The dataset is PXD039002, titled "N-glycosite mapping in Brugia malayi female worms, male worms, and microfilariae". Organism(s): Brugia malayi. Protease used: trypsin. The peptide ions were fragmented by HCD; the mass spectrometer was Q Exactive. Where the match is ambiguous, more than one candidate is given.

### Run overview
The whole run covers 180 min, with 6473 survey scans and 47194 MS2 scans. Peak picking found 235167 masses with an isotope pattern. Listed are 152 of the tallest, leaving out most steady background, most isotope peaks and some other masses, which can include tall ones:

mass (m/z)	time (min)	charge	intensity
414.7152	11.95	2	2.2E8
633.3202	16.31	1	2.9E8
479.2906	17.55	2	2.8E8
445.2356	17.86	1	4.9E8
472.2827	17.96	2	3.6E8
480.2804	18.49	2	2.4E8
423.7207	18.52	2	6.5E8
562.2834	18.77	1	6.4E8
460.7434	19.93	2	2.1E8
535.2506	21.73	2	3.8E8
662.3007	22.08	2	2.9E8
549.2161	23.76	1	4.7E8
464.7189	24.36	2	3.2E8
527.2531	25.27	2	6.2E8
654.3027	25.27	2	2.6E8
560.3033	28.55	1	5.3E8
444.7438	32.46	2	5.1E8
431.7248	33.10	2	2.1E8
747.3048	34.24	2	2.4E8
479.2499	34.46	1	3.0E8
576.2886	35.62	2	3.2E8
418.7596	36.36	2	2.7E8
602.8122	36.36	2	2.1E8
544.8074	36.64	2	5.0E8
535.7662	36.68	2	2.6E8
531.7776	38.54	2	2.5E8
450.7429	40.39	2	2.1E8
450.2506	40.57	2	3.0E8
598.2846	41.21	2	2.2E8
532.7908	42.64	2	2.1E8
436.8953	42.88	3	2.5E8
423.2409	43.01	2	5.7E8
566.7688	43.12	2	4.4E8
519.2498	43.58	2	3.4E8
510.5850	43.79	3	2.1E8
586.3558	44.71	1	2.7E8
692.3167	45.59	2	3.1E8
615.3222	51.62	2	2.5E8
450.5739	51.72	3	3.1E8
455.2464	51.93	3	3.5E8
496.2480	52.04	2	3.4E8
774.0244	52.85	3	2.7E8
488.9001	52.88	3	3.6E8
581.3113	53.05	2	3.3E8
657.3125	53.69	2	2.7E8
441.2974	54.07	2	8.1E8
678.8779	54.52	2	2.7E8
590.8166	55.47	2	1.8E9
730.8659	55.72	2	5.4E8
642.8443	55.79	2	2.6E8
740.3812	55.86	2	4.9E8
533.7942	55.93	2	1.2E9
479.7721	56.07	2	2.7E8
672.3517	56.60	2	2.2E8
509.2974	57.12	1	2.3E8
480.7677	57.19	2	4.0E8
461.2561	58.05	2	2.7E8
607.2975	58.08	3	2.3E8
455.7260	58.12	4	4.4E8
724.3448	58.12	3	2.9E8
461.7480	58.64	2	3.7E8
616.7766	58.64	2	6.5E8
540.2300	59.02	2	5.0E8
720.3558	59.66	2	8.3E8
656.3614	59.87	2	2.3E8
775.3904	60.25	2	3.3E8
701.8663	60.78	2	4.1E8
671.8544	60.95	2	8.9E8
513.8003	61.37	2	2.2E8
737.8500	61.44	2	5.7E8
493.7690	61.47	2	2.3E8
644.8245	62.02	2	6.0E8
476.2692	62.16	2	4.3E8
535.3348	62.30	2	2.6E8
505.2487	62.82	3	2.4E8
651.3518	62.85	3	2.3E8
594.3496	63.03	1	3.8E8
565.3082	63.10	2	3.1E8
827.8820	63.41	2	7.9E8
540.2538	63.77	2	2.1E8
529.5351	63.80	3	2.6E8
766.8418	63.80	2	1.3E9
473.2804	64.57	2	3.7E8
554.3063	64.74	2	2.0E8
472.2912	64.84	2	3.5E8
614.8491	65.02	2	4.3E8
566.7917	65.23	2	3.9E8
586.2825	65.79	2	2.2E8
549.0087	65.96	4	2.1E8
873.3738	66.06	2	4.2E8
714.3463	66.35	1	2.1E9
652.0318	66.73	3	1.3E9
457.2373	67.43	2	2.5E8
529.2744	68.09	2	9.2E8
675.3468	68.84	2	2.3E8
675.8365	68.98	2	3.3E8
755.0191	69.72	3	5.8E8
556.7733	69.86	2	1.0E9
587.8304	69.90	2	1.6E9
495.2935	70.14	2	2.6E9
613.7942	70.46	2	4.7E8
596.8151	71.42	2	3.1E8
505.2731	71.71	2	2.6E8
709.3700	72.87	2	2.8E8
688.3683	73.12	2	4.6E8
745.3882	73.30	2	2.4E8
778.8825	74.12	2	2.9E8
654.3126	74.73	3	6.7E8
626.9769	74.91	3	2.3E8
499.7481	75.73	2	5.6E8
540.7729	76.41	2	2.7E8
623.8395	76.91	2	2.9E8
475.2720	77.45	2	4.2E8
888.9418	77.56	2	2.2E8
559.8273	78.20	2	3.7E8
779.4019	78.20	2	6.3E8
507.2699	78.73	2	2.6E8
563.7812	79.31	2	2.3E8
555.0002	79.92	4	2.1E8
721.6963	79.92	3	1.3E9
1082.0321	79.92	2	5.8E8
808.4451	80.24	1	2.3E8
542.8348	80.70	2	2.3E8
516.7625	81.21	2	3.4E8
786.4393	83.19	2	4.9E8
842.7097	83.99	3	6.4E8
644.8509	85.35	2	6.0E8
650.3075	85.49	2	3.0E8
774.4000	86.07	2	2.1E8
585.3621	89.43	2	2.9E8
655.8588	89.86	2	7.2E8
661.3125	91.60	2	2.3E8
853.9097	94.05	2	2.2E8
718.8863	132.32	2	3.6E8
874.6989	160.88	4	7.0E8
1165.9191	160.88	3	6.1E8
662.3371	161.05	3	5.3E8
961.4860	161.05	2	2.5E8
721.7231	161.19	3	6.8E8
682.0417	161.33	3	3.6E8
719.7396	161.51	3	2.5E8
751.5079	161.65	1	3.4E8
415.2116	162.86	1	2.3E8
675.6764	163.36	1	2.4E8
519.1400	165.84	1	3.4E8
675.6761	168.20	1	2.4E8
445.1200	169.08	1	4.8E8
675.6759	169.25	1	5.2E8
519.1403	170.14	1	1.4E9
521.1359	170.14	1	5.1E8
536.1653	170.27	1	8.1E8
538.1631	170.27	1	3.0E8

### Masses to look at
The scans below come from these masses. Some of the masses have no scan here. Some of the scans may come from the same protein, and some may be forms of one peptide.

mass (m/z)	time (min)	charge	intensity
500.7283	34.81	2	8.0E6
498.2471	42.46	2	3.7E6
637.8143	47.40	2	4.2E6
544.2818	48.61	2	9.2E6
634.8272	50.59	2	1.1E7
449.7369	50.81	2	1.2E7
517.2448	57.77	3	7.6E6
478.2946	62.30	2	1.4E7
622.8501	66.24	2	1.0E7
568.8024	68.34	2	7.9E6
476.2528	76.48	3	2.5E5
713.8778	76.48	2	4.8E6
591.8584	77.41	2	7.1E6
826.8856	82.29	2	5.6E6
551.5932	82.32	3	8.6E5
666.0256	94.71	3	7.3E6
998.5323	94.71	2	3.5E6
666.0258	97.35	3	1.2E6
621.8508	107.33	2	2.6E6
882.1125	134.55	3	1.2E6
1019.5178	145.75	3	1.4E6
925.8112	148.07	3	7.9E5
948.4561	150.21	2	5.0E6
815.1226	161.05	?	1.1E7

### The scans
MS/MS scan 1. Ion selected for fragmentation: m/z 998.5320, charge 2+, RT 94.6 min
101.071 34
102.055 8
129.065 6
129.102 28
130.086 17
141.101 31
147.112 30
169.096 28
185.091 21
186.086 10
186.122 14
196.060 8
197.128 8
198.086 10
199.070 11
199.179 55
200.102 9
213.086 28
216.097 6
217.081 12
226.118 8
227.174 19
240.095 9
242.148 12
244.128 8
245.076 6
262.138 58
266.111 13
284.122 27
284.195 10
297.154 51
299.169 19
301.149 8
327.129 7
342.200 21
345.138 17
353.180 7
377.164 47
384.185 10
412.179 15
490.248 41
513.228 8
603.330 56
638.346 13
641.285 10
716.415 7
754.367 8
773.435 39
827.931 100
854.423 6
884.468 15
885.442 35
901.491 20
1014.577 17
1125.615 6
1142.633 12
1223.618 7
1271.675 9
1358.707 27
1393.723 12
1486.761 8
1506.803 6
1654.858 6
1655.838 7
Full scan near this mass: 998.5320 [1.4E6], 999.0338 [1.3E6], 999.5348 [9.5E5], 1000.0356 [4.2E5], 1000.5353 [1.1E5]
Candidate: IIDPAQSEQIQGILLDDK - high
Protein: Carbonic anhydrase (Bma-cah-3, A0A0I9N4W9)
Ion assignments: 827.931 y15++, 262.138 y2, 603.330 y5, 199.179 a2, 297.154 int. PAQ, 377.164 y3, 490.248 y4, 773.435 y7, 885.442 y16++, 101.071 immonium Q, 141.101 int. PA-CO, 147.112 y1, 213.086 int. DP, 129.102 y1-H2O, 169.096 int. PA, 1358.707 y12, 284.122 int. DPA, 342.200 b3, 185.091 int. DP-CO, 901.491 y8, 227.174 b2, 299.169 int. IQG, 1014.577 y9, 130.086 y1-NH3, 345.138 int. QSE, 412.179 int. DPAQ, 884.468 y8-NH3, 638.346 b6, 217.081 int. SE, 242.148 int. QI, 1393.723 b13, 1142.633 y10, 199.070 int. SE-H2O, 384.185 int. PAQS, 284.195 int. GIL, 186.086 int. QG, 641.285 int. PAQSEQ, 198.086 int. QS-H2O, 1271.675 y11, 200.102 int. AQ, 513.228 int. PAQSE, 1486.761 y13, 244.128 y2-H2O, 102.055 immonium E, 327.129 int. QSE-H2O, 1223.618 b11, 716.415 y6, 1506.803 b14, 216.097 int. QS, 854.423 b8, 1125.615 y10-NH3, 1654.858 y15

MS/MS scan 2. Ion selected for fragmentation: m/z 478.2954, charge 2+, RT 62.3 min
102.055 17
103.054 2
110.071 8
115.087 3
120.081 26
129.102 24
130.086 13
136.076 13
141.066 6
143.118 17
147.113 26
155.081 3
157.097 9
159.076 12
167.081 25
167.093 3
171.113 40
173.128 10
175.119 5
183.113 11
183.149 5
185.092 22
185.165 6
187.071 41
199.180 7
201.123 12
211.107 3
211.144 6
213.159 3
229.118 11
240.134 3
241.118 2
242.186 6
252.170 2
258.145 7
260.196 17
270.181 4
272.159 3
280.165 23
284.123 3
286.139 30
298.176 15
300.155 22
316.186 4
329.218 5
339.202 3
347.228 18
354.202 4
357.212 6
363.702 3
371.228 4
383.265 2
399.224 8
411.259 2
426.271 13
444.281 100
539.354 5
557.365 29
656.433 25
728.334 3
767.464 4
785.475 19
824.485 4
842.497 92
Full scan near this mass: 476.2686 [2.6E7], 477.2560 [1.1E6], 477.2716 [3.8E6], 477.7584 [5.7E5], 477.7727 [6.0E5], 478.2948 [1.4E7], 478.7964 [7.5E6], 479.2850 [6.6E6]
Candidate: IGEVLPSLK - high
Protein: Probable U2 small nuclear ribonucleoprotein A' (bma-mog-2, A0A0K0IZD7)
Ion assignments: 444.281 y4, 842.497 y8, 187.071 int. GE, 171.113 b2, 286.139 int. GEV, 557.365 y5, 147.113 y1, 656.433 y6, 167.081 int. PS-H2O, 129.102 y1-H2O, 280.165 int. LPS-H2O, 185.092 int. PS, 300.155 b3, 785.475 y7, 347.228 y3, 102.055 immonium E, 260.196 y2, 143.118 a2, 298.176 int. LPS, 130.086 y1-NH3, 426.271 y4-H2O, 201.123 int. SL, 159.076 int. GE-CO, 229.118 int. EV, 183.113 int. SL-H2O, 173.128 int. SL-CO, 157.097 int. PS-CO, 399.224 b4, 211.144 int. LP, 242.186 y2-H2O, 185.165 int. VL-CO, 539.354 y5-H2O, 183.149 int. LP-CO, 329.218 y3-H2O, 824.485 y8-H2O, 270.181 y5-H2O++, 767.464 y7-H2O, 371.228 a4, 213.159 int. VL, 211.107 int. EV-H2O, 272.159 a3, 411.259 int. LPSL

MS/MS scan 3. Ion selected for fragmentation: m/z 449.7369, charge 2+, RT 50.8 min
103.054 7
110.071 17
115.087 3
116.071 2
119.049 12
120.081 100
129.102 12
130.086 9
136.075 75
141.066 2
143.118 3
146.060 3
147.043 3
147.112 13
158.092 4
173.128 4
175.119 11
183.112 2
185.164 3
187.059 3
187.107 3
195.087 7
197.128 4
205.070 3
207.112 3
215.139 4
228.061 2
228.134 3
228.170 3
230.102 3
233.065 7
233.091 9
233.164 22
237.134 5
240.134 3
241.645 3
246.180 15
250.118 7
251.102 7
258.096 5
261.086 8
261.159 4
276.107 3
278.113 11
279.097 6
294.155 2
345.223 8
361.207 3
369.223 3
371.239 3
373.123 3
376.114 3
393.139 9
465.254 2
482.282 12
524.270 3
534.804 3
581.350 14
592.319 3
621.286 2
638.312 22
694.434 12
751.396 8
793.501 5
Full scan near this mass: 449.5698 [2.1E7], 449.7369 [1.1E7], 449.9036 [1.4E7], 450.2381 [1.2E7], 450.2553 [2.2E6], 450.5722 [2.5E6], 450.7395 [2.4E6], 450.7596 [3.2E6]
Candidate: FLNYDVK - high
Protein: Carbonic anhydrase (Bma-cah-3, A0A0I9N4W9)
Ion assignments: 120.081 immonium F, 136.075 immonium Y, 233.164 a2, 638.312 y5, 246.180 y2, 147.112 y1, 129.102 y1-H2O, 278.113 int. NY, 393.139 int. NYD, 130.086 y1-NH3, 751.396 y6, 250.118 int. NY-CO, 251.102 int. YD-CO, 279.097 int. YD, 261.159 b2, 361.207 y3, 228.134 int. LN, 524.270 y4, 228.170 y2-H2O, 621.286 y5-NH3

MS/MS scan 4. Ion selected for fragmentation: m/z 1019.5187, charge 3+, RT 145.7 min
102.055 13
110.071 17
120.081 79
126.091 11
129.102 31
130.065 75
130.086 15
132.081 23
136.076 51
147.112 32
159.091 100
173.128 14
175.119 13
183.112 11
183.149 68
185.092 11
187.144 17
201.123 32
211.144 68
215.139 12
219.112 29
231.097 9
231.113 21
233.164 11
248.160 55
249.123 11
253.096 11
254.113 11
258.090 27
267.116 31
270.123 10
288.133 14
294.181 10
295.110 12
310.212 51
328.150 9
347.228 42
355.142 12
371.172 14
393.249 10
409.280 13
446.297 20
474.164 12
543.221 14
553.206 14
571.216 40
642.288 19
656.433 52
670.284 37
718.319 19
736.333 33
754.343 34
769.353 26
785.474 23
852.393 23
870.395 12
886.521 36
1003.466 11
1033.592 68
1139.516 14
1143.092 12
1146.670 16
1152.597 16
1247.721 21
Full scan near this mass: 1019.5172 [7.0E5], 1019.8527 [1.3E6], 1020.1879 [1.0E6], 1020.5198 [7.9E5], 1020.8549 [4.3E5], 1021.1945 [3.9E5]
Candidate: YMGSLTTPPC[Carbamidomethyl]SEVVTWTIFTEPIVVTK - fairly high
Protein: Carbonic anhydrase (Bma-cah-3, A0A0I9N4W9)
Ion assignments: 159.091 immonium W, 120.081 immonium F, 211.144 int. PI, 1033.592 y9, 183.149 int. PI-CO, 248.160 y2, 656.433 y6, 310.212 int. PIV, 136.076 immonium Y, 347.228 y3, 571.216 int. PPC[Carbamidomethyl]SE, 670.284 int. PPC[Carbamidomethyl]SEV, 886.521 y8, 754.343 b7, 736.333 b7-H2O, 147.112 y1, 201.123 int. SL, 267.116 a2, 129.102 y1-H2O, 258.090 int. PC[Carbamidomethyl], 785.474 y7, 231.113 int. FT-H2O, 1247.721 y11, 446.297 y4, 1146.670 y10, 130.086 y1-NH3, 288.133 int. TW, 173.128 int. SL-CO, 102.055 immonium E, 409.280 int. PIVV, 355.142 int. PPC[Carbamidomethyl], 1143.092 y20-H2O++, 215.139 y4-NH3++, 295.110 b2, 474.164 int. PC[Carbamidomethyl]SE, 249.123 int. FT, 183.112 int. SL-H2O, 270.123 int. TW-H2O, 231.097 int. TE, 328.150 int. TEP

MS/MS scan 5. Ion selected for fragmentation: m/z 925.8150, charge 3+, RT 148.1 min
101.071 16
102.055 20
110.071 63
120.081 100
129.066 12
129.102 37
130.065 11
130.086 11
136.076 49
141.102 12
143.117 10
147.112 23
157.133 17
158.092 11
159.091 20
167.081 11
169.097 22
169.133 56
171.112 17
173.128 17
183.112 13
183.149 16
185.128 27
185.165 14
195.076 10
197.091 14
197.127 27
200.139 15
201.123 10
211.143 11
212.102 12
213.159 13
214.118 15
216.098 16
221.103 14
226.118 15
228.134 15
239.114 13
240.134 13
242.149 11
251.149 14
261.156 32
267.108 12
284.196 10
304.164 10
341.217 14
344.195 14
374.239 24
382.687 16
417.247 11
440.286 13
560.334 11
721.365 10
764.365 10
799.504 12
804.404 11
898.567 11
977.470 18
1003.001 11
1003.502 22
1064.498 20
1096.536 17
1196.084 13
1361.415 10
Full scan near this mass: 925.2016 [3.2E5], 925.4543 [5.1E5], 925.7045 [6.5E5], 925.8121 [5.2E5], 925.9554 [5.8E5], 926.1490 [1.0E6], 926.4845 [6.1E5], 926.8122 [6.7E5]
Candidate: LAVVGVFLVLGDDDNALSQEC[Carbamidomethyl]SVLNK - fairly high
Protein: Carbonic anhydrase (Bma-cah-3, A0A0I9N4W9)
Ion assignments: 120.081 immonium F, 129.102 y1-H2O, 261.156 y2, 185.128 b2, 374.239 y3, 147.112 y1, 1064.498 y9, 102.055 immonium E, 977.470 y8, 157.133 a2, 101.071 immonium Q, 440.286 b5, 799.504 b8, 898.567 b9, 130.086 y1-NH3, 560.334 y5, 417.247 int. GVFL, 304.164 int. GVF, 284.196 b3

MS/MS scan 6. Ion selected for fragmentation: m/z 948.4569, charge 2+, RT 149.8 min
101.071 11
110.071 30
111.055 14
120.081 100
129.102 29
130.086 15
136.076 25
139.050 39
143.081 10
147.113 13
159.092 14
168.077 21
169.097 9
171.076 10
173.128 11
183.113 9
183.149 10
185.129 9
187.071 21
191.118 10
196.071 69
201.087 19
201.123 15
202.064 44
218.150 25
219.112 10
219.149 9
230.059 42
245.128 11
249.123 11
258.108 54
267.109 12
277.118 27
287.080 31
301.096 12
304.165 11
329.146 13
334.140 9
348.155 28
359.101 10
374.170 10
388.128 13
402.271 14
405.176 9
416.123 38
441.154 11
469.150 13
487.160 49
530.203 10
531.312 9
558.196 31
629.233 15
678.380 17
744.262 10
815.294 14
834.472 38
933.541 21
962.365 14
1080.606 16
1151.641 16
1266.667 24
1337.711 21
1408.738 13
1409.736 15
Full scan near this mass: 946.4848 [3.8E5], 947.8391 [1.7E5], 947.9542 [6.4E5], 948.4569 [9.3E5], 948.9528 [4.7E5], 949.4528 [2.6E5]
Candidate: unidentified

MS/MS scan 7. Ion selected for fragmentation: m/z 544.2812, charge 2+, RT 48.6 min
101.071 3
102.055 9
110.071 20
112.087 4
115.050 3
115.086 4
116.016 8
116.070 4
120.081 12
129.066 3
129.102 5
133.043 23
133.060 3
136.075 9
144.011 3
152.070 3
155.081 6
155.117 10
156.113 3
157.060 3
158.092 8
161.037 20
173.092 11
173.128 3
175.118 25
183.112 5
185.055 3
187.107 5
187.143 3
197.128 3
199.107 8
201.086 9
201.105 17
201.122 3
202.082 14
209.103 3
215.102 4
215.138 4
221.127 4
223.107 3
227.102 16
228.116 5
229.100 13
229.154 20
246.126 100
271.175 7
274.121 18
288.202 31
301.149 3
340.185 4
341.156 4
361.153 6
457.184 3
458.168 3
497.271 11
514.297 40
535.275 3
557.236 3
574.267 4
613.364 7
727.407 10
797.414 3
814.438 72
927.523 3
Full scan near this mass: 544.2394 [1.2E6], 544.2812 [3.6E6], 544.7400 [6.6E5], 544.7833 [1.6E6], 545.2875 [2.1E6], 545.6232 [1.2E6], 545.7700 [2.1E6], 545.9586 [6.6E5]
Candidate: C[Carbamidomethyl]ISNVPEIR - high
Protein: Carbonic anhydrase (Bma-cah-3, A0A0I9N4W9)
Ion assignments: 246.126 a2, 814.438 y7, 514.297 y4, 288.202 y2, 175.118 y1, 133.043 a1, 274.121 b2, 227.102 int. PE, 202.082 int. SN, 497.271 y4-NH3, 727.407 y6, 102.055 immonium E, 199.107 int. PE-CO, 158.092 y1-NH3, 271.175 y2-NH3, 613.364 y5, 361.153 b3, 183.112 int. IS-H2O, 574.267 b5, 340.185 int. PEI, 112.087 immonium R-NH3, 557.236 b5-NH3, 173.128 int. IS-CO, 535.275 parent-H2O++, 201.122 int. IS, 927.523 y8, 457.184 b4-H2O, 301.149 int. SNV, 797.414 y7-NH3, 458.168 b4-NH3, 197.128 int. VP

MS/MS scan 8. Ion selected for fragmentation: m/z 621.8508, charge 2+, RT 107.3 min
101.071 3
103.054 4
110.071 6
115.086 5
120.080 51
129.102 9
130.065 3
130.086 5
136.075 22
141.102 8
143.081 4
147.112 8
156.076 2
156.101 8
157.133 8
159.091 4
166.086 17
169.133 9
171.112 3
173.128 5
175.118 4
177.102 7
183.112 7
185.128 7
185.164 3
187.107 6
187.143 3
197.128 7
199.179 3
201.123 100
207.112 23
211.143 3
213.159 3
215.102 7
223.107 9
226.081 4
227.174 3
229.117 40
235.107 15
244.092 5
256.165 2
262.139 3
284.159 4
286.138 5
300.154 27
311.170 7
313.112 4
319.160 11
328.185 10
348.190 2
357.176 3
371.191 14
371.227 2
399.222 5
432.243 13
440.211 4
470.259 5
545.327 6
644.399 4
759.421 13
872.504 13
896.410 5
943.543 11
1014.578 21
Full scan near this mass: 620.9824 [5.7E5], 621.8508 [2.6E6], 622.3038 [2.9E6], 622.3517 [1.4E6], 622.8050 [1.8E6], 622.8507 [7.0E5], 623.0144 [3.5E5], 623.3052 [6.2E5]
Candidate: DIAAIDVILGDK - high
Protein: Cadmium-inducible lysosomal protein CDR-5, putative (Bm2383, A0A4E9F9R5)
Ion assignments: 201.123 a2, 229.117 b2, 300.154 b3, 1014.578 y10, 371.191 b4, 432.243 y4, 759.421 y7, 872.504 y8, 319.160 y3, 943.543 y9, 328.185 int. IDV, 129.102 y1-H2O, 147.112 y1, 157.133 int. IA-CO, 185.128 int. IA, 215.102 int. DV, 545.327 y5, 187.107 int. DV-CO, 399.222 int. AIDV, 115.086 int. AA-CO, 130.086 y1-NH3, 286.138 int. LGD, 143.081 int. AA, 644.399 y6, 199.179 int. IL-CO, 262.139 y2, 185.164 int. VI-CO, 171.112 int. LG, 227.174 int. IL, 213.159 int. VI, 256.165 int. IAA

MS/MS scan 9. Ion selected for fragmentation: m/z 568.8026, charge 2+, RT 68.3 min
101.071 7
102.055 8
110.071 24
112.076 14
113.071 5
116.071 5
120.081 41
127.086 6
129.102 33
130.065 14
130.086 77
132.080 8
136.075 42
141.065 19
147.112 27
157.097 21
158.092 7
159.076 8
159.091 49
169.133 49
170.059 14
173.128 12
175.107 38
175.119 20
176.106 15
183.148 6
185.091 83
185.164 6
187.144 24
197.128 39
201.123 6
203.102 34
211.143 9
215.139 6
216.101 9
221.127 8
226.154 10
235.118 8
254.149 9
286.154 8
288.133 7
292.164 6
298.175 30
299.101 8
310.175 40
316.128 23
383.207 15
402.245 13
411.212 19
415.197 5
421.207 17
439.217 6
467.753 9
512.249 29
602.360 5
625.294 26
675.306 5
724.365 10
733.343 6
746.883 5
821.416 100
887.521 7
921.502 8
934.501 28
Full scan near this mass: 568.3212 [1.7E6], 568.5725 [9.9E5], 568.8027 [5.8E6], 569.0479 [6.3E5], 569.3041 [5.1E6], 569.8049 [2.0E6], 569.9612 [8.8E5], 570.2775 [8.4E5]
Candidate: TTLPVWEYK - high
Protein: RNA helicase (Bm1_46075, A0A8L7YLZ2)
Ion assignments: 821.416 y6, 185.091 b2-H2O, 130.086 y1-NH3, 159.091 immonium W, 169.133 int. PV-CO, 136.075 immonium Y, 310.175 y2, 197.128 int. PV, 175.107 a2, 203.102 b2, 129.102 y1-H2O, 298.175 b3-H2O, 512.249 int. PVWE, 934.501 y7, 147.112 y1, 625.294 y4, 187.144 int. TL-CO, 316.128 int. WE, 411.212 y6++, 421.207 y3-H2O, 383.207 int. PVW, 724.365 y5, 211.143 int. LP, 467.753 y7++, 286.154 int. VW, 102.055 immonium E, 288.133 int. WE-CO, 439.217 y3, 215.139 int. TL, 292.164 y2-H2O, 183.148 int. LP-CO, 675.306 int. PVWEY, 415.197 int. VWE

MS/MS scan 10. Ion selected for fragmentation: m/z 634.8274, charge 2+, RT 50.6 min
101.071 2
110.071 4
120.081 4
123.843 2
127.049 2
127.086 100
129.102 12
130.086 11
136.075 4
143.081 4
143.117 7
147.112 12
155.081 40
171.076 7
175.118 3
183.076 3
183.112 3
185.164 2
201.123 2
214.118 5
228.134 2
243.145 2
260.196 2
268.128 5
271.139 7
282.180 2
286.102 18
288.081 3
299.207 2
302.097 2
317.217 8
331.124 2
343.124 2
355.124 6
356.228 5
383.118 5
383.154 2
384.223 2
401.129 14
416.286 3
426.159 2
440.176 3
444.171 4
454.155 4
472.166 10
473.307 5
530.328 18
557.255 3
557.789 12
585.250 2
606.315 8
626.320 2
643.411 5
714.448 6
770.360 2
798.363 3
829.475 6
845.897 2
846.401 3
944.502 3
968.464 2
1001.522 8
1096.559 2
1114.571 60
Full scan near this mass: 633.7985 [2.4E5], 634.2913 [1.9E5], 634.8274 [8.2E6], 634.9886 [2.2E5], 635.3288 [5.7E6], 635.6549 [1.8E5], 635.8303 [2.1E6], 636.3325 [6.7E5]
Candidate: GPP[Oxidation]GDDAIGGVGIK - fairly high
Protein: BMA-DPY-7 (bma-dpy-7.1, A0A0I9N804)
Ion assignments: 127.086 a2, 1114.571 y12, 155.081 b2, 286.102 int. P[Oxidation]GD, 530.328 y6, 401.129 int. P[Oxidation]GDD, 147.112 y1, 557.789 y12++, 129.102 y1-H2O, 130.086 y1-NH3, 472.166 int. P[Oxidation]GDDA, 317.217 y3, 1001.522 y11, 606.315 y13++, 171.076 int. P[Oxidation]G, 271.139 int. GGVG, 829.475 y9, 714.448 y8, 643.411 y7, 268.128 b3, 214.118 int. GGV, 473.307 y5, 143.081 int. P[Oxidation]G-CO, 288.081 int. GDD, 440.176 b5, 944.502 y10, 416.286 y4, 260.196 y2, 383.154 int. PP[Oxidation]GD, 302.097 int. DDA, 299.207 y3-H2O, 228.134 int. IGG, 585.250 int. P[Oxidation]GDDAI, 1096.559 y12-H2O

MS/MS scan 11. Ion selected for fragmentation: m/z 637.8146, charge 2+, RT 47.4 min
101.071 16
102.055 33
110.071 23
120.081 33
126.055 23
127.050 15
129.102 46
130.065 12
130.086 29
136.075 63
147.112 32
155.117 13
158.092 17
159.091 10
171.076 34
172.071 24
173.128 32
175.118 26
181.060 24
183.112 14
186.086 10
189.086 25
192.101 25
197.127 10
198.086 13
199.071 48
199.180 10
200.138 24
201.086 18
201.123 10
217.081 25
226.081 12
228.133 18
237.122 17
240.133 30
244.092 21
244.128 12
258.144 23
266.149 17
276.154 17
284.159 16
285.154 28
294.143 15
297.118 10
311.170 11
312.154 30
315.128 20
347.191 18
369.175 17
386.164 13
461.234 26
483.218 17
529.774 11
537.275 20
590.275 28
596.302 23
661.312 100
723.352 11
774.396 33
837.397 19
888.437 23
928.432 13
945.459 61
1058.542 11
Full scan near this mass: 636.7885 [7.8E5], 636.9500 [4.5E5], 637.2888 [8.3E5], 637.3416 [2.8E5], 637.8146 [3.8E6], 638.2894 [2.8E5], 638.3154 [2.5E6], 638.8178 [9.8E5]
Candidate: ESIGNIAENAEK - high
Protein: Probable U2 small nuclear ribonucleoprotein A' (bma-mog-2, A0A0K0IZD7)
Ion assignments: 661.312 y6, 945.459 y9, 199.071 b2-H2O, 129.102 y1-H2O, 102.055 a1, 774.396 y7, 173.128 int. SI-CO, 147.112 y1, 312.154 b3-H2O, 130.086 y1-NH3, 285.154 int. IGN, 590.275 y5, 461.234 y4, 217.081 b2, 189.086 a2, 172.071 int. GN, 200.138 int. NI-CO, 596.302 b6-H2O, 258.144 y2-H2O, 888.437 y8, 244.092 int. EN, 315.128 int. AEN, 347.191 y3, 228.133 int. NI, 201.086 int. AE, 369.175 b4-H2O, 158.092 int. NA-CO, 483.218 b5-H2O, 276.154 y2, 183.112 int. SI-H2O, 386.164 int. AENA, 928.432 b9, 226.081 int. EN-H2O, 529.774 y10++, 1058.542 y10, 201.123 int. SI, 297.118 int. AEN-H2O, 186.086 int. NA

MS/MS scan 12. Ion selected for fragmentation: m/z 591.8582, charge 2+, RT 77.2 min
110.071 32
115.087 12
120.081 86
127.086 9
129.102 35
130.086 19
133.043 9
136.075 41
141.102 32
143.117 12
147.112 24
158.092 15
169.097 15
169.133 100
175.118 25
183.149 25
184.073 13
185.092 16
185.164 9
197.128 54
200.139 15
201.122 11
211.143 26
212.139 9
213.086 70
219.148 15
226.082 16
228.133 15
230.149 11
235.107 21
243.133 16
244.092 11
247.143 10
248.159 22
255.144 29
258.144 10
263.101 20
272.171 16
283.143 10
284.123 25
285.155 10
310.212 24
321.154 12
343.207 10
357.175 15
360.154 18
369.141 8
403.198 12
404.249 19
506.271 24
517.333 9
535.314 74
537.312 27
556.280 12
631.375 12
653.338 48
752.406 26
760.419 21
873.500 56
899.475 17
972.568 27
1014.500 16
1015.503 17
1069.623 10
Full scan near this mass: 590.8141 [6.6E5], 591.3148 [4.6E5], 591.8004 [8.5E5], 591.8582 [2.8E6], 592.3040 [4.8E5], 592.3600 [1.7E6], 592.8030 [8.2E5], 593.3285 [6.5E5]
Candidate: IPVLENLGVTK - high
Protein: Probable U2 small nuclear ribonucleoprotein A' (bma-mog-2, A0A0K0IZD7)
Ion assignments: 535.314 y10++, 873.500 y8, 129.102 y1-H2O, 972.568 y9, 211.143 b2, 183.149 a2, 147.112 y1, 310.212 b3, 248.159 y2, 760.419 y7, 130.086 y1-NH3, 404.249 y4, 357.175 int. LEN, 631.375 y6, 230.149 y2-H2O, 285.155 int. NLG, 1069.623 y10, 258.144 int. GVT, 517.333 y5
Probably co-isolated: APDFVFYAPR, charge 2, m/z 591.80; its peaks: 169.097 b2, 175.118 y1, 272.171 y2, 284.123 b3, 343.207 y3, 506.271 y4, 653.338 y5, 752.406 y6, 899.475 y7, 1014.500 y8

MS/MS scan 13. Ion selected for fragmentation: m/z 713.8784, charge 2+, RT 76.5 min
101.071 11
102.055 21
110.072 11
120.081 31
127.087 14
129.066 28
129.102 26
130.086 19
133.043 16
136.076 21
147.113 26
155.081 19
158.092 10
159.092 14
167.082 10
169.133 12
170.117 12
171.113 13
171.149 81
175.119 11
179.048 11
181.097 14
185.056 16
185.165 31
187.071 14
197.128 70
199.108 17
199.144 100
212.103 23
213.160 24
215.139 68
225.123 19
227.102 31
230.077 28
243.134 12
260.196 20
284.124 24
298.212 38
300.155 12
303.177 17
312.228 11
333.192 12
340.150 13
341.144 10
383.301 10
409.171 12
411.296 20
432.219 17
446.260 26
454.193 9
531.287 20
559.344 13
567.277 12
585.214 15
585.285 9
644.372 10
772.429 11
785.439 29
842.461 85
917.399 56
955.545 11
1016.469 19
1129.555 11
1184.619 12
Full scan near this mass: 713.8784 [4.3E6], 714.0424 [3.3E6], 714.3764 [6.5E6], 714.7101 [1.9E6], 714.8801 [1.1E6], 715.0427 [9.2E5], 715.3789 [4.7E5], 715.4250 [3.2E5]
Candidate: EIDNLGPEIGELK - high
Protein: RNA helicase (Bm1_46075, A0A8L7YLZ2)
Ion assignments: 842.461 y8, 215.139 a2, 785.439 y7, 129.102 y1-H2O, 446.260 y4, 147.113 y1, 284.124 int. GPE, 102.055 a1, 260.196 y2, 130.086 y1-NH3, 225.123 b2-H2O, 340.150 b3-H2O, 559.344 y5, 243.134 b2, 300.155 int. EIG, 1184.619 y11, 567.277 b5-H2O, 955.545 y9, 585.285 b5, 454.193 b4-H2O
Probably co-isolated: VVAPTISSPVC[Carbamidomethyl]QEQLVEAGR, charge 3, m/z 714.04; its peaks: 175.119 y1, 199.144 b2, 303.177 y3, 432.219 y4, 531.287 y5, 644.372 y6, 772.429 y7

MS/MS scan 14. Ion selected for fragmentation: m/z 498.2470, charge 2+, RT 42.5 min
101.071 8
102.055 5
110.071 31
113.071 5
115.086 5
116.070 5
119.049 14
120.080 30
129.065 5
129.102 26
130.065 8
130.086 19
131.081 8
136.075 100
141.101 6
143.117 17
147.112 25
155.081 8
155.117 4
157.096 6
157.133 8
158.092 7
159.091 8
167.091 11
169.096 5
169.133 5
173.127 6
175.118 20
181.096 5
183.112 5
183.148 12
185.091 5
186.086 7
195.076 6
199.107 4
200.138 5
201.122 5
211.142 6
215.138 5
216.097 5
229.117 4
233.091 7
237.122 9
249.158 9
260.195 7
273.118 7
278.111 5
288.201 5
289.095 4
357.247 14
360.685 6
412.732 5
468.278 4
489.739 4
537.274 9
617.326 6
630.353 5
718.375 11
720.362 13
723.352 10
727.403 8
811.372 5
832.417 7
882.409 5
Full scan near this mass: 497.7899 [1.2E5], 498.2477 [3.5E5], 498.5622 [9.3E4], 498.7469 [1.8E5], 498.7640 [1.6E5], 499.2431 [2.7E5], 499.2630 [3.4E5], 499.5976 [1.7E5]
Candidate: YNTMEPLK - high
Protein: Carbonic anhydrase (Bma-cah-3, A0A0I9N4W9)
Ion assignments: 136.075 immonium Y, 129.102 y1-H2O, 147.112 y1, 130.086 y1-NH3, 357.247 y3, 718.375 y6, 832.417 y7, 260.195 y2, 617.326 y5, 278.111 b2, 102.055 immonium E, 468.278 y4-H2O

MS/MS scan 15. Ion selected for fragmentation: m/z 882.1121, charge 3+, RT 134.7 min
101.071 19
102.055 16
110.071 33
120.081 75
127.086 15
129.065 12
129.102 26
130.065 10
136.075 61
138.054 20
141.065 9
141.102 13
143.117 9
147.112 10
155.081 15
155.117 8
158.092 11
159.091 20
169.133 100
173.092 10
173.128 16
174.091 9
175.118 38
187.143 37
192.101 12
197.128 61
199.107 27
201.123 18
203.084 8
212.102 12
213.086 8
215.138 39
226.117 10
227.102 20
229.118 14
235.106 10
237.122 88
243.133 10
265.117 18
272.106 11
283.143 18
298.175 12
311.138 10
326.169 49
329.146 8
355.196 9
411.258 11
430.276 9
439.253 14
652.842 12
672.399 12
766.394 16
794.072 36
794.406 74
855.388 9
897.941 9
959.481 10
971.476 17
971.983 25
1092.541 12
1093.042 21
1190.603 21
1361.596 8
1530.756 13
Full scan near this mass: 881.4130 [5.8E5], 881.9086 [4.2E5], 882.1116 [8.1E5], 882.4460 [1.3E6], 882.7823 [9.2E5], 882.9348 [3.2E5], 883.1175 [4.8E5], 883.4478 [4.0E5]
Candidate: TYPVEIFYTPEPEKDYLEAAIR - fairly high
Protein: RNA helicase (Bm1_46075, A0A8L7YLZ2)
Ion assignments: 237.122 a2, 120.081 immonium F, 794.406 y20+++ isotope, 136.075 immonium Y, 326.169 int. PVE, 175.118 y1, 794.072 y20+++, 971.983 y16++ isotope, 1093.042 y18++ isotope, 1190.603 y20++, 265.117 b2, 971.476 y16++, 102.055 immonium E, 439.253 int. PVEI, 1530.756 y13, 672.399 y6, 1092.541 y18++, 652.842 y11++, 158.092 y1-NH3, 430.276 y4, 897.941 y15++, 355.196 int. PEK

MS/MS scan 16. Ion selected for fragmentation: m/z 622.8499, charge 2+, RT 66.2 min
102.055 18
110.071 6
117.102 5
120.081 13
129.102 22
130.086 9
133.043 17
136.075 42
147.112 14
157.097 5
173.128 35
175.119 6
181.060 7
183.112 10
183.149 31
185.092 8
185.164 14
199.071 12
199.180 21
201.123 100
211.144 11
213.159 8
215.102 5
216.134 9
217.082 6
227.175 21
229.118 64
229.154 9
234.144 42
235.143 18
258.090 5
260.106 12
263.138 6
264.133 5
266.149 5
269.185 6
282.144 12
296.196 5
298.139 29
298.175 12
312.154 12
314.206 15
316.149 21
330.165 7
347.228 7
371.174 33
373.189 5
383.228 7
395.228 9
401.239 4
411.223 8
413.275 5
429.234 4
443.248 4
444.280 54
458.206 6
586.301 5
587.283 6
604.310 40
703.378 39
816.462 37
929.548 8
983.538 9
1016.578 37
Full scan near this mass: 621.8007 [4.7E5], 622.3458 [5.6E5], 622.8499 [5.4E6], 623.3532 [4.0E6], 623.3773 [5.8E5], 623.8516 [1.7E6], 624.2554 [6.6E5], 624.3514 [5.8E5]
Candidate: VESLLVC[Carbamidomethyl]PISK - high
Protein: RNA helicase (Bm1_46075, A0A8L7YLZ2)
Ion assignments: 201.123 a2, 229.118 b2, 444.280 y4, 234.144 y2, 604.310 y5, 703.378 y6, 1016.578 y9, 816.462 y7, 371.174 int. C[Carbamidomethyl]PI, 183.149 int. PI-CO, 298.139 b3-H2O, 129.102 y1-H2O, 316.149 b3, 199.180 int. LL-CO, 227.175 int. LL, 102.055 immonium E, 133.043 immonium C(cam), 314.206 int. SLL, 147.112 y1, 185.164 int. LV-CO, 199.071 int. ES-H2O, 260.106 int. VC[Carbamidomethyl], 298.175 int. PIS, 312.154 int. ESL-H2O, 211.144 int. PI, 130.086 y1-NH3, 216.134 y2-H2O, 411.223 b4-H2O, 213.159 int. LV, 929.548 y8, 347.228 y3, 330.165 int. ESL, 217.082 int. ES, 587.283 y5-NH3, 458.206 int. C[Carbamidomethyl]PIS, 586.301 y5-H2O, 373.189 int. LVC[Carbamidomethyl], 258.090 int. C[Carbamidomethyl]P, 413.275 int. SLLV, 296.196 int. SLL-H2O, 443.248 int. ESLL, 401.239 a4, 429.234 b4

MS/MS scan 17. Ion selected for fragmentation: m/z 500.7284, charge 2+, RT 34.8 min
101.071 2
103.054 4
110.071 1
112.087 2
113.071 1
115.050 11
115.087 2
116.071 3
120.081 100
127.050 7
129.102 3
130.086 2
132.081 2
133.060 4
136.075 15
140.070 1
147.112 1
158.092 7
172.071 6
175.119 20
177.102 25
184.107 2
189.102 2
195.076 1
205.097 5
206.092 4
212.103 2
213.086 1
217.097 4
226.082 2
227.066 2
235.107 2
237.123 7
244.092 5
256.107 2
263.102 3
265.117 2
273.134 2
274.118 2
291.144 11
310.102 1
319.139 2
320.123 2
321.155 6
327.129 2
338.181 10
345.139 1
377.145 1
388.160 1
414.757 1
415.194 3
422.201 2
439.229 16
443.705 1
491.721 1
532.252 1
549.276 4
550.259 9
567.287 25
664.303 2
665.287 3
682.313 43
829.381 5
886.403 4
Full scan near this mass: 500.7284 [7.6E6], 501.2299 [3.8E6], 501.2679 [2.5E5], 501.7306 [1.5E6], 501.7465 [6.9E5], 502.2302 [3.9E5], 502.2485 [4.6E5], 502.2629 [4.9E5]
Candidate: GGGFDQTYR - high
Protein: Carbonic anhydrase (Bma-cah-3, A0A0I9N4W9)
Ion assignments: 120.081 immonium F, 682.313 y5, 177.102 int. GF-CO, 567.287 y4, 175.119 y1, 439.229 y3, 136.075 immonium Y, 115.050 b2, 291.144 a4, 338.181 y2, 550.259 y4-NH3, 158.092 y1-NH3, 237.123 int. TY-CO, 321.155 y2-NH3, 172.071 b3, 244.092 int. DQ, 829.381 y6, 205.097 int. GF, 886.403 y7, 549.276 y4-H2O, 665.287 y5-NH3, 415.194 y6++, 263.102 int. FD, 664.303 y5-H2O, 327.129 int. DQT-H2O, 101.071 immonium Q, 320.123 int. GFD, 235.107 int. FD-CO, 265.117 int. TY, 319.139 b4, 112.087 immonium R-NH3, 422.201 y3-NH3, 345.139 int. DQT, 491.721 parent-H2O++, 443.705 y7++, 377.145 int. GGFD

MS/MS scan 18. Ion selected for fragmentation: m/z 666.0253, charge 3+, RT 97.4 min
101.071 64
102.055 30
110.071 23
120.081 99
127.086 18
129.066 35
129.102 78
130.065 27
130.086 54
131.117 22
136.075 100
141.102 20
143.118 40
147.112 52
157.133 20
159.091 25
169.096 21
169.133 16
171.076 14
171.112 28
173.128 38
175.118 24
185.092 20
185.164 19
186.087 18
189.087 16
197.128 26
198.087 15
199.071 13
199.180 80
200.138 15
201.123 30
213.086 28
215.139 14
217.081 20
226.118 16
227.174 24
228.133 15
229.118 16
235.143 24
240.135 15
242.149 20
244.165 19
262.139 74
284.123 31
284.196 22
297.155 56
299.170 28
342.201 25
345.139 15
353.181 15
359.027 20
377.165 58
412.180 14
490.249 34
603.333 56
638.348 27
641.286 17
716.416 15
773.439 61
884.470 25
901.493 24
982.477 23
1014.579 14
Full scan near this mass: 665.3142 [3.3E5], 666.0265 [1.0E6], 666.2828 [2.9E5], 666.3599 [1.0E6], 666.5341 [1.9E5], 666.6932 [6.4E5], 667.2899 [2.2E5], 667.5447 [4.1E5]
Same neutral mass as scan 1, in a different charge state, but 3 min later. The peaks in common include scan 1's y2, y3, y4, y5, y6, y7, y8 and y9.
Candidate: IIDPAQSEQIQGILLDDK - high
Protein: Carbonic anhydrase (Bma-cah-3, A0A0I9N4W9)
Ion assignments: 199.180 a2, 129.102 y1-H2O, 262.139 y2, 101.071 immonium Q, 773.439 y7, 377.165 y3, 297.155 int. PAQ, 603.333 y5, 130.086 y1-NH3, 147.112 y1, 490.249 y4, 284.123 int. DPA, 102.055 immonium E, 299.170 int. IQG, 638.348 b6, 342.201 b3, 884.470 y8-NH3, 227.174 b2, 901.493 y8, 982.477 b9, 284.196 int. GIL, 641.286 int. PAQSEQ, 189.087 y3++, 716.416 y6, 345.139 int. QSE, 412.180 int. DPAQ, 1014.579 y9

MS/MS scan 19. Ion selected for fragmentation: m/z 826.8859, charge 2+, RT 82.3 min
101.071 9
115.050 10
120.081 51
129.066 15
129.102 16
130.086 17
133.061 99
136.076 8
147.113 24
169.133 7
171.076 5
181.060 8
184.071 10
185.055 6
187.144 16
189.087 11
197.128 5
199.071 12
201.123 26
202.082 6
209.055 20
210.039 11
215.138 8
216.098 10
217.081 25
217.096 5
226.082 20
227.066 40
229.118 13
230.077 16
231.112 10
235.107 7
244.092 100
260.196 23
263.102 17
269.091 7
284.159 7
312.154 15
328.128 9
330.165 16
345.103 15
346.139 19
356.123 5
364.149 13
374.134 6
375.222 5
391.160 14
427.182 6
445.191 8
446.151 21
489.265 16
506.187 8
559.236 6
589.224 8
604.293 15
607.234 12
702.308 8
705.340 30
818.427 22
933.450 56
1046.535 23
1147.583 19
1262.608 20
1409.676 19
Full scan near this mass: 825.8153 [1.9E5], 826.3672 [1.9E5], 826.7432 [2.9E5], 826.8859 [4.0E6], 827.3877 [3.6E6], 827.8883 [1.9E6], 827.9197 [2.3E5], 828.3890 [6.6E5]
Candidate: DQFDTIDLTDNDIK - high
Protein: Probable U2 small nuclear ribonucleoprotein A' (bma-mog-2, A0A0K0IZD7)
Ion assignments: 244.092 b2, 933.450 y8, 120.081 immonium F, 227.066 b2-NH3, 705.340 y6, 201.123 int. ID-CO, 217.081 int. DT, 147.113 y1, 1046.535 y9, 260.196 y2, 818.427 y7, 446.151 int. TDND, 1262.608 y11, 226.082 b2-H2O, 1147.583 y10, 346.139 int. FDT-H2O, 1409.676 y12, 130.086 y1-NH3, 263.102 int. FD, 129.102 y1-H2O, 187.144 int. TI-CO, 330.165 int. DTI, 489.265 y4, 230.077 int. DN, 345.103 int. DND, 604.293 y5, 312.154 int. DTI-H2O, 391.160 b3, 229.118 int. ID, 364.149 int. FDT, 199.071 int. DT-H2O, 607.234 b5, 189.087 int. DT-CO, 216.098 a2, 101.071 immonium Q, 506.187 b4, 702.308 b6-H2O, 445.191 int. DTID, 589.224 b5-H2O, 215.138 int. TI, 235.107 int. FD-CO, 202.082 int. DN-CO, 374.134 b3-NH3, 197.128 int. TI-H2O, 375.222 y3

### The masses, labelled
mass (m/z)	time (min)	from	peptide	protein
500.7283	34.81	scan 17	GGGFDQTYR	Bma-cah-3
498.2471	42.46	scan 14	YNTMEPLK	Bma-cah-3
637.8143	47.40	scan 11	ESIGNIAENAEK	bma-mog-2
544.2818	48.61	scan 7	C[Carbamidomethyl]ISNVPEIR	Bma-cah-3
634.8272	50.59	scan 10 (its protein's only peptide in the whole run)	GPP[Oxidation]GDDAIGGVGIK	bma-dpy-7.1 (rests on one peptide)
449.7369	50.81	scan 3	FLNYDVK	Bma-cah-3
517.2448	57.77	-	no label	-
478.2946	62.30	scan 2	IGEVLPSLK	bma-mog-2
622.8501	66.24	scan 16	VESLLVC[Carbamidomethyl]PISK	RNA helicase (A0A8L7YLZ2)
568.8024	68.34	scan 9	TTLPVWEYK	RNA helicase (A0A8L7YLZ2)
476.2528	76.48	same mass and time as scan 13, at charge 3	EIDNLGPEIGELK	RNA helicase (A0A8L7YLZ2)
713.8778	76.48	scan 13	EIDNLGPEIGELK	RNA helicase (A0A8L7YLZ2)
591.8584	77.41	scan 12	IPVLENLGVTK	bma-mog-2
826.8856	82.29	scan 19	DQFDTIDLTDNDIK	bma-mog-2
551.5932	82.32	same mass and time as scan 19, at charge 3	DQFDTIDLTDNDIK	bma-mog-2
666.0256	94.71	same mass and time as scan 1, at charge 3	IIDPAQSEQIQGILLDDK	Bma-cah-3
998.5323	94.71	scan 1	IIDPAQSEQIQGILLDDK	Bma-cah-3
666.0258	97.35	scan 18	IIDPAQSEQIQGILLDDK	Bma-cah-3
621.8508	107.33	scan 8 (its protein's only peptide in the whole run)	DIAAIDVILGDK	Cadmium-inducible lysosomal protein CDR-5, putative (A0A4E9F9R5) (rests on one peptide)
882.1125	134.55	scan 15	TYPVEIFYTPEPEKDYLEAAIR	RNA helicase (A0A8L7YLZ2)
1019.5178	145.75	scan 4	YMGSLTTPPC[Carbamidomethyl]SEVVTWTIFTEPIVVTK	Bma-cah-3
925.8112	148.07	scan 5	LAVVGVFLVLGDDDNALSQEC[Carbamidomethyl]SVLNK	Bma-cah-3
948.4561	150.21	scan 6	no label	-
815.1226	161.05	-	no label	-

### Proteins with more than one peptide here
- Scans 1, 3, 4, 5, 7, 14, 17 and 18: 7 peptides of Carbonic anhydrase (Bma-cah-3, A0A0I9N4W9). These scans cover residues 39-53, 71-88, 130-173 and 184-210 of its 248 residues.
- Scans 2, 11, 12 and 19: 4 peptides of Probable U2 small nuclear ribonucleoprotein A' (bma-mog-2, A0A0K0IZD7). These scans cover residues 31-55, 83-91 and 233-244 of its 299 residues.
- Scans 9, 13, 15 and 16: 4 peptides of RNA helicase (Bm1_46075, A0A8L7YLZ2). These scans cover residues 84-92, 267-288, 323-335 and 404-414 of its 747 residues.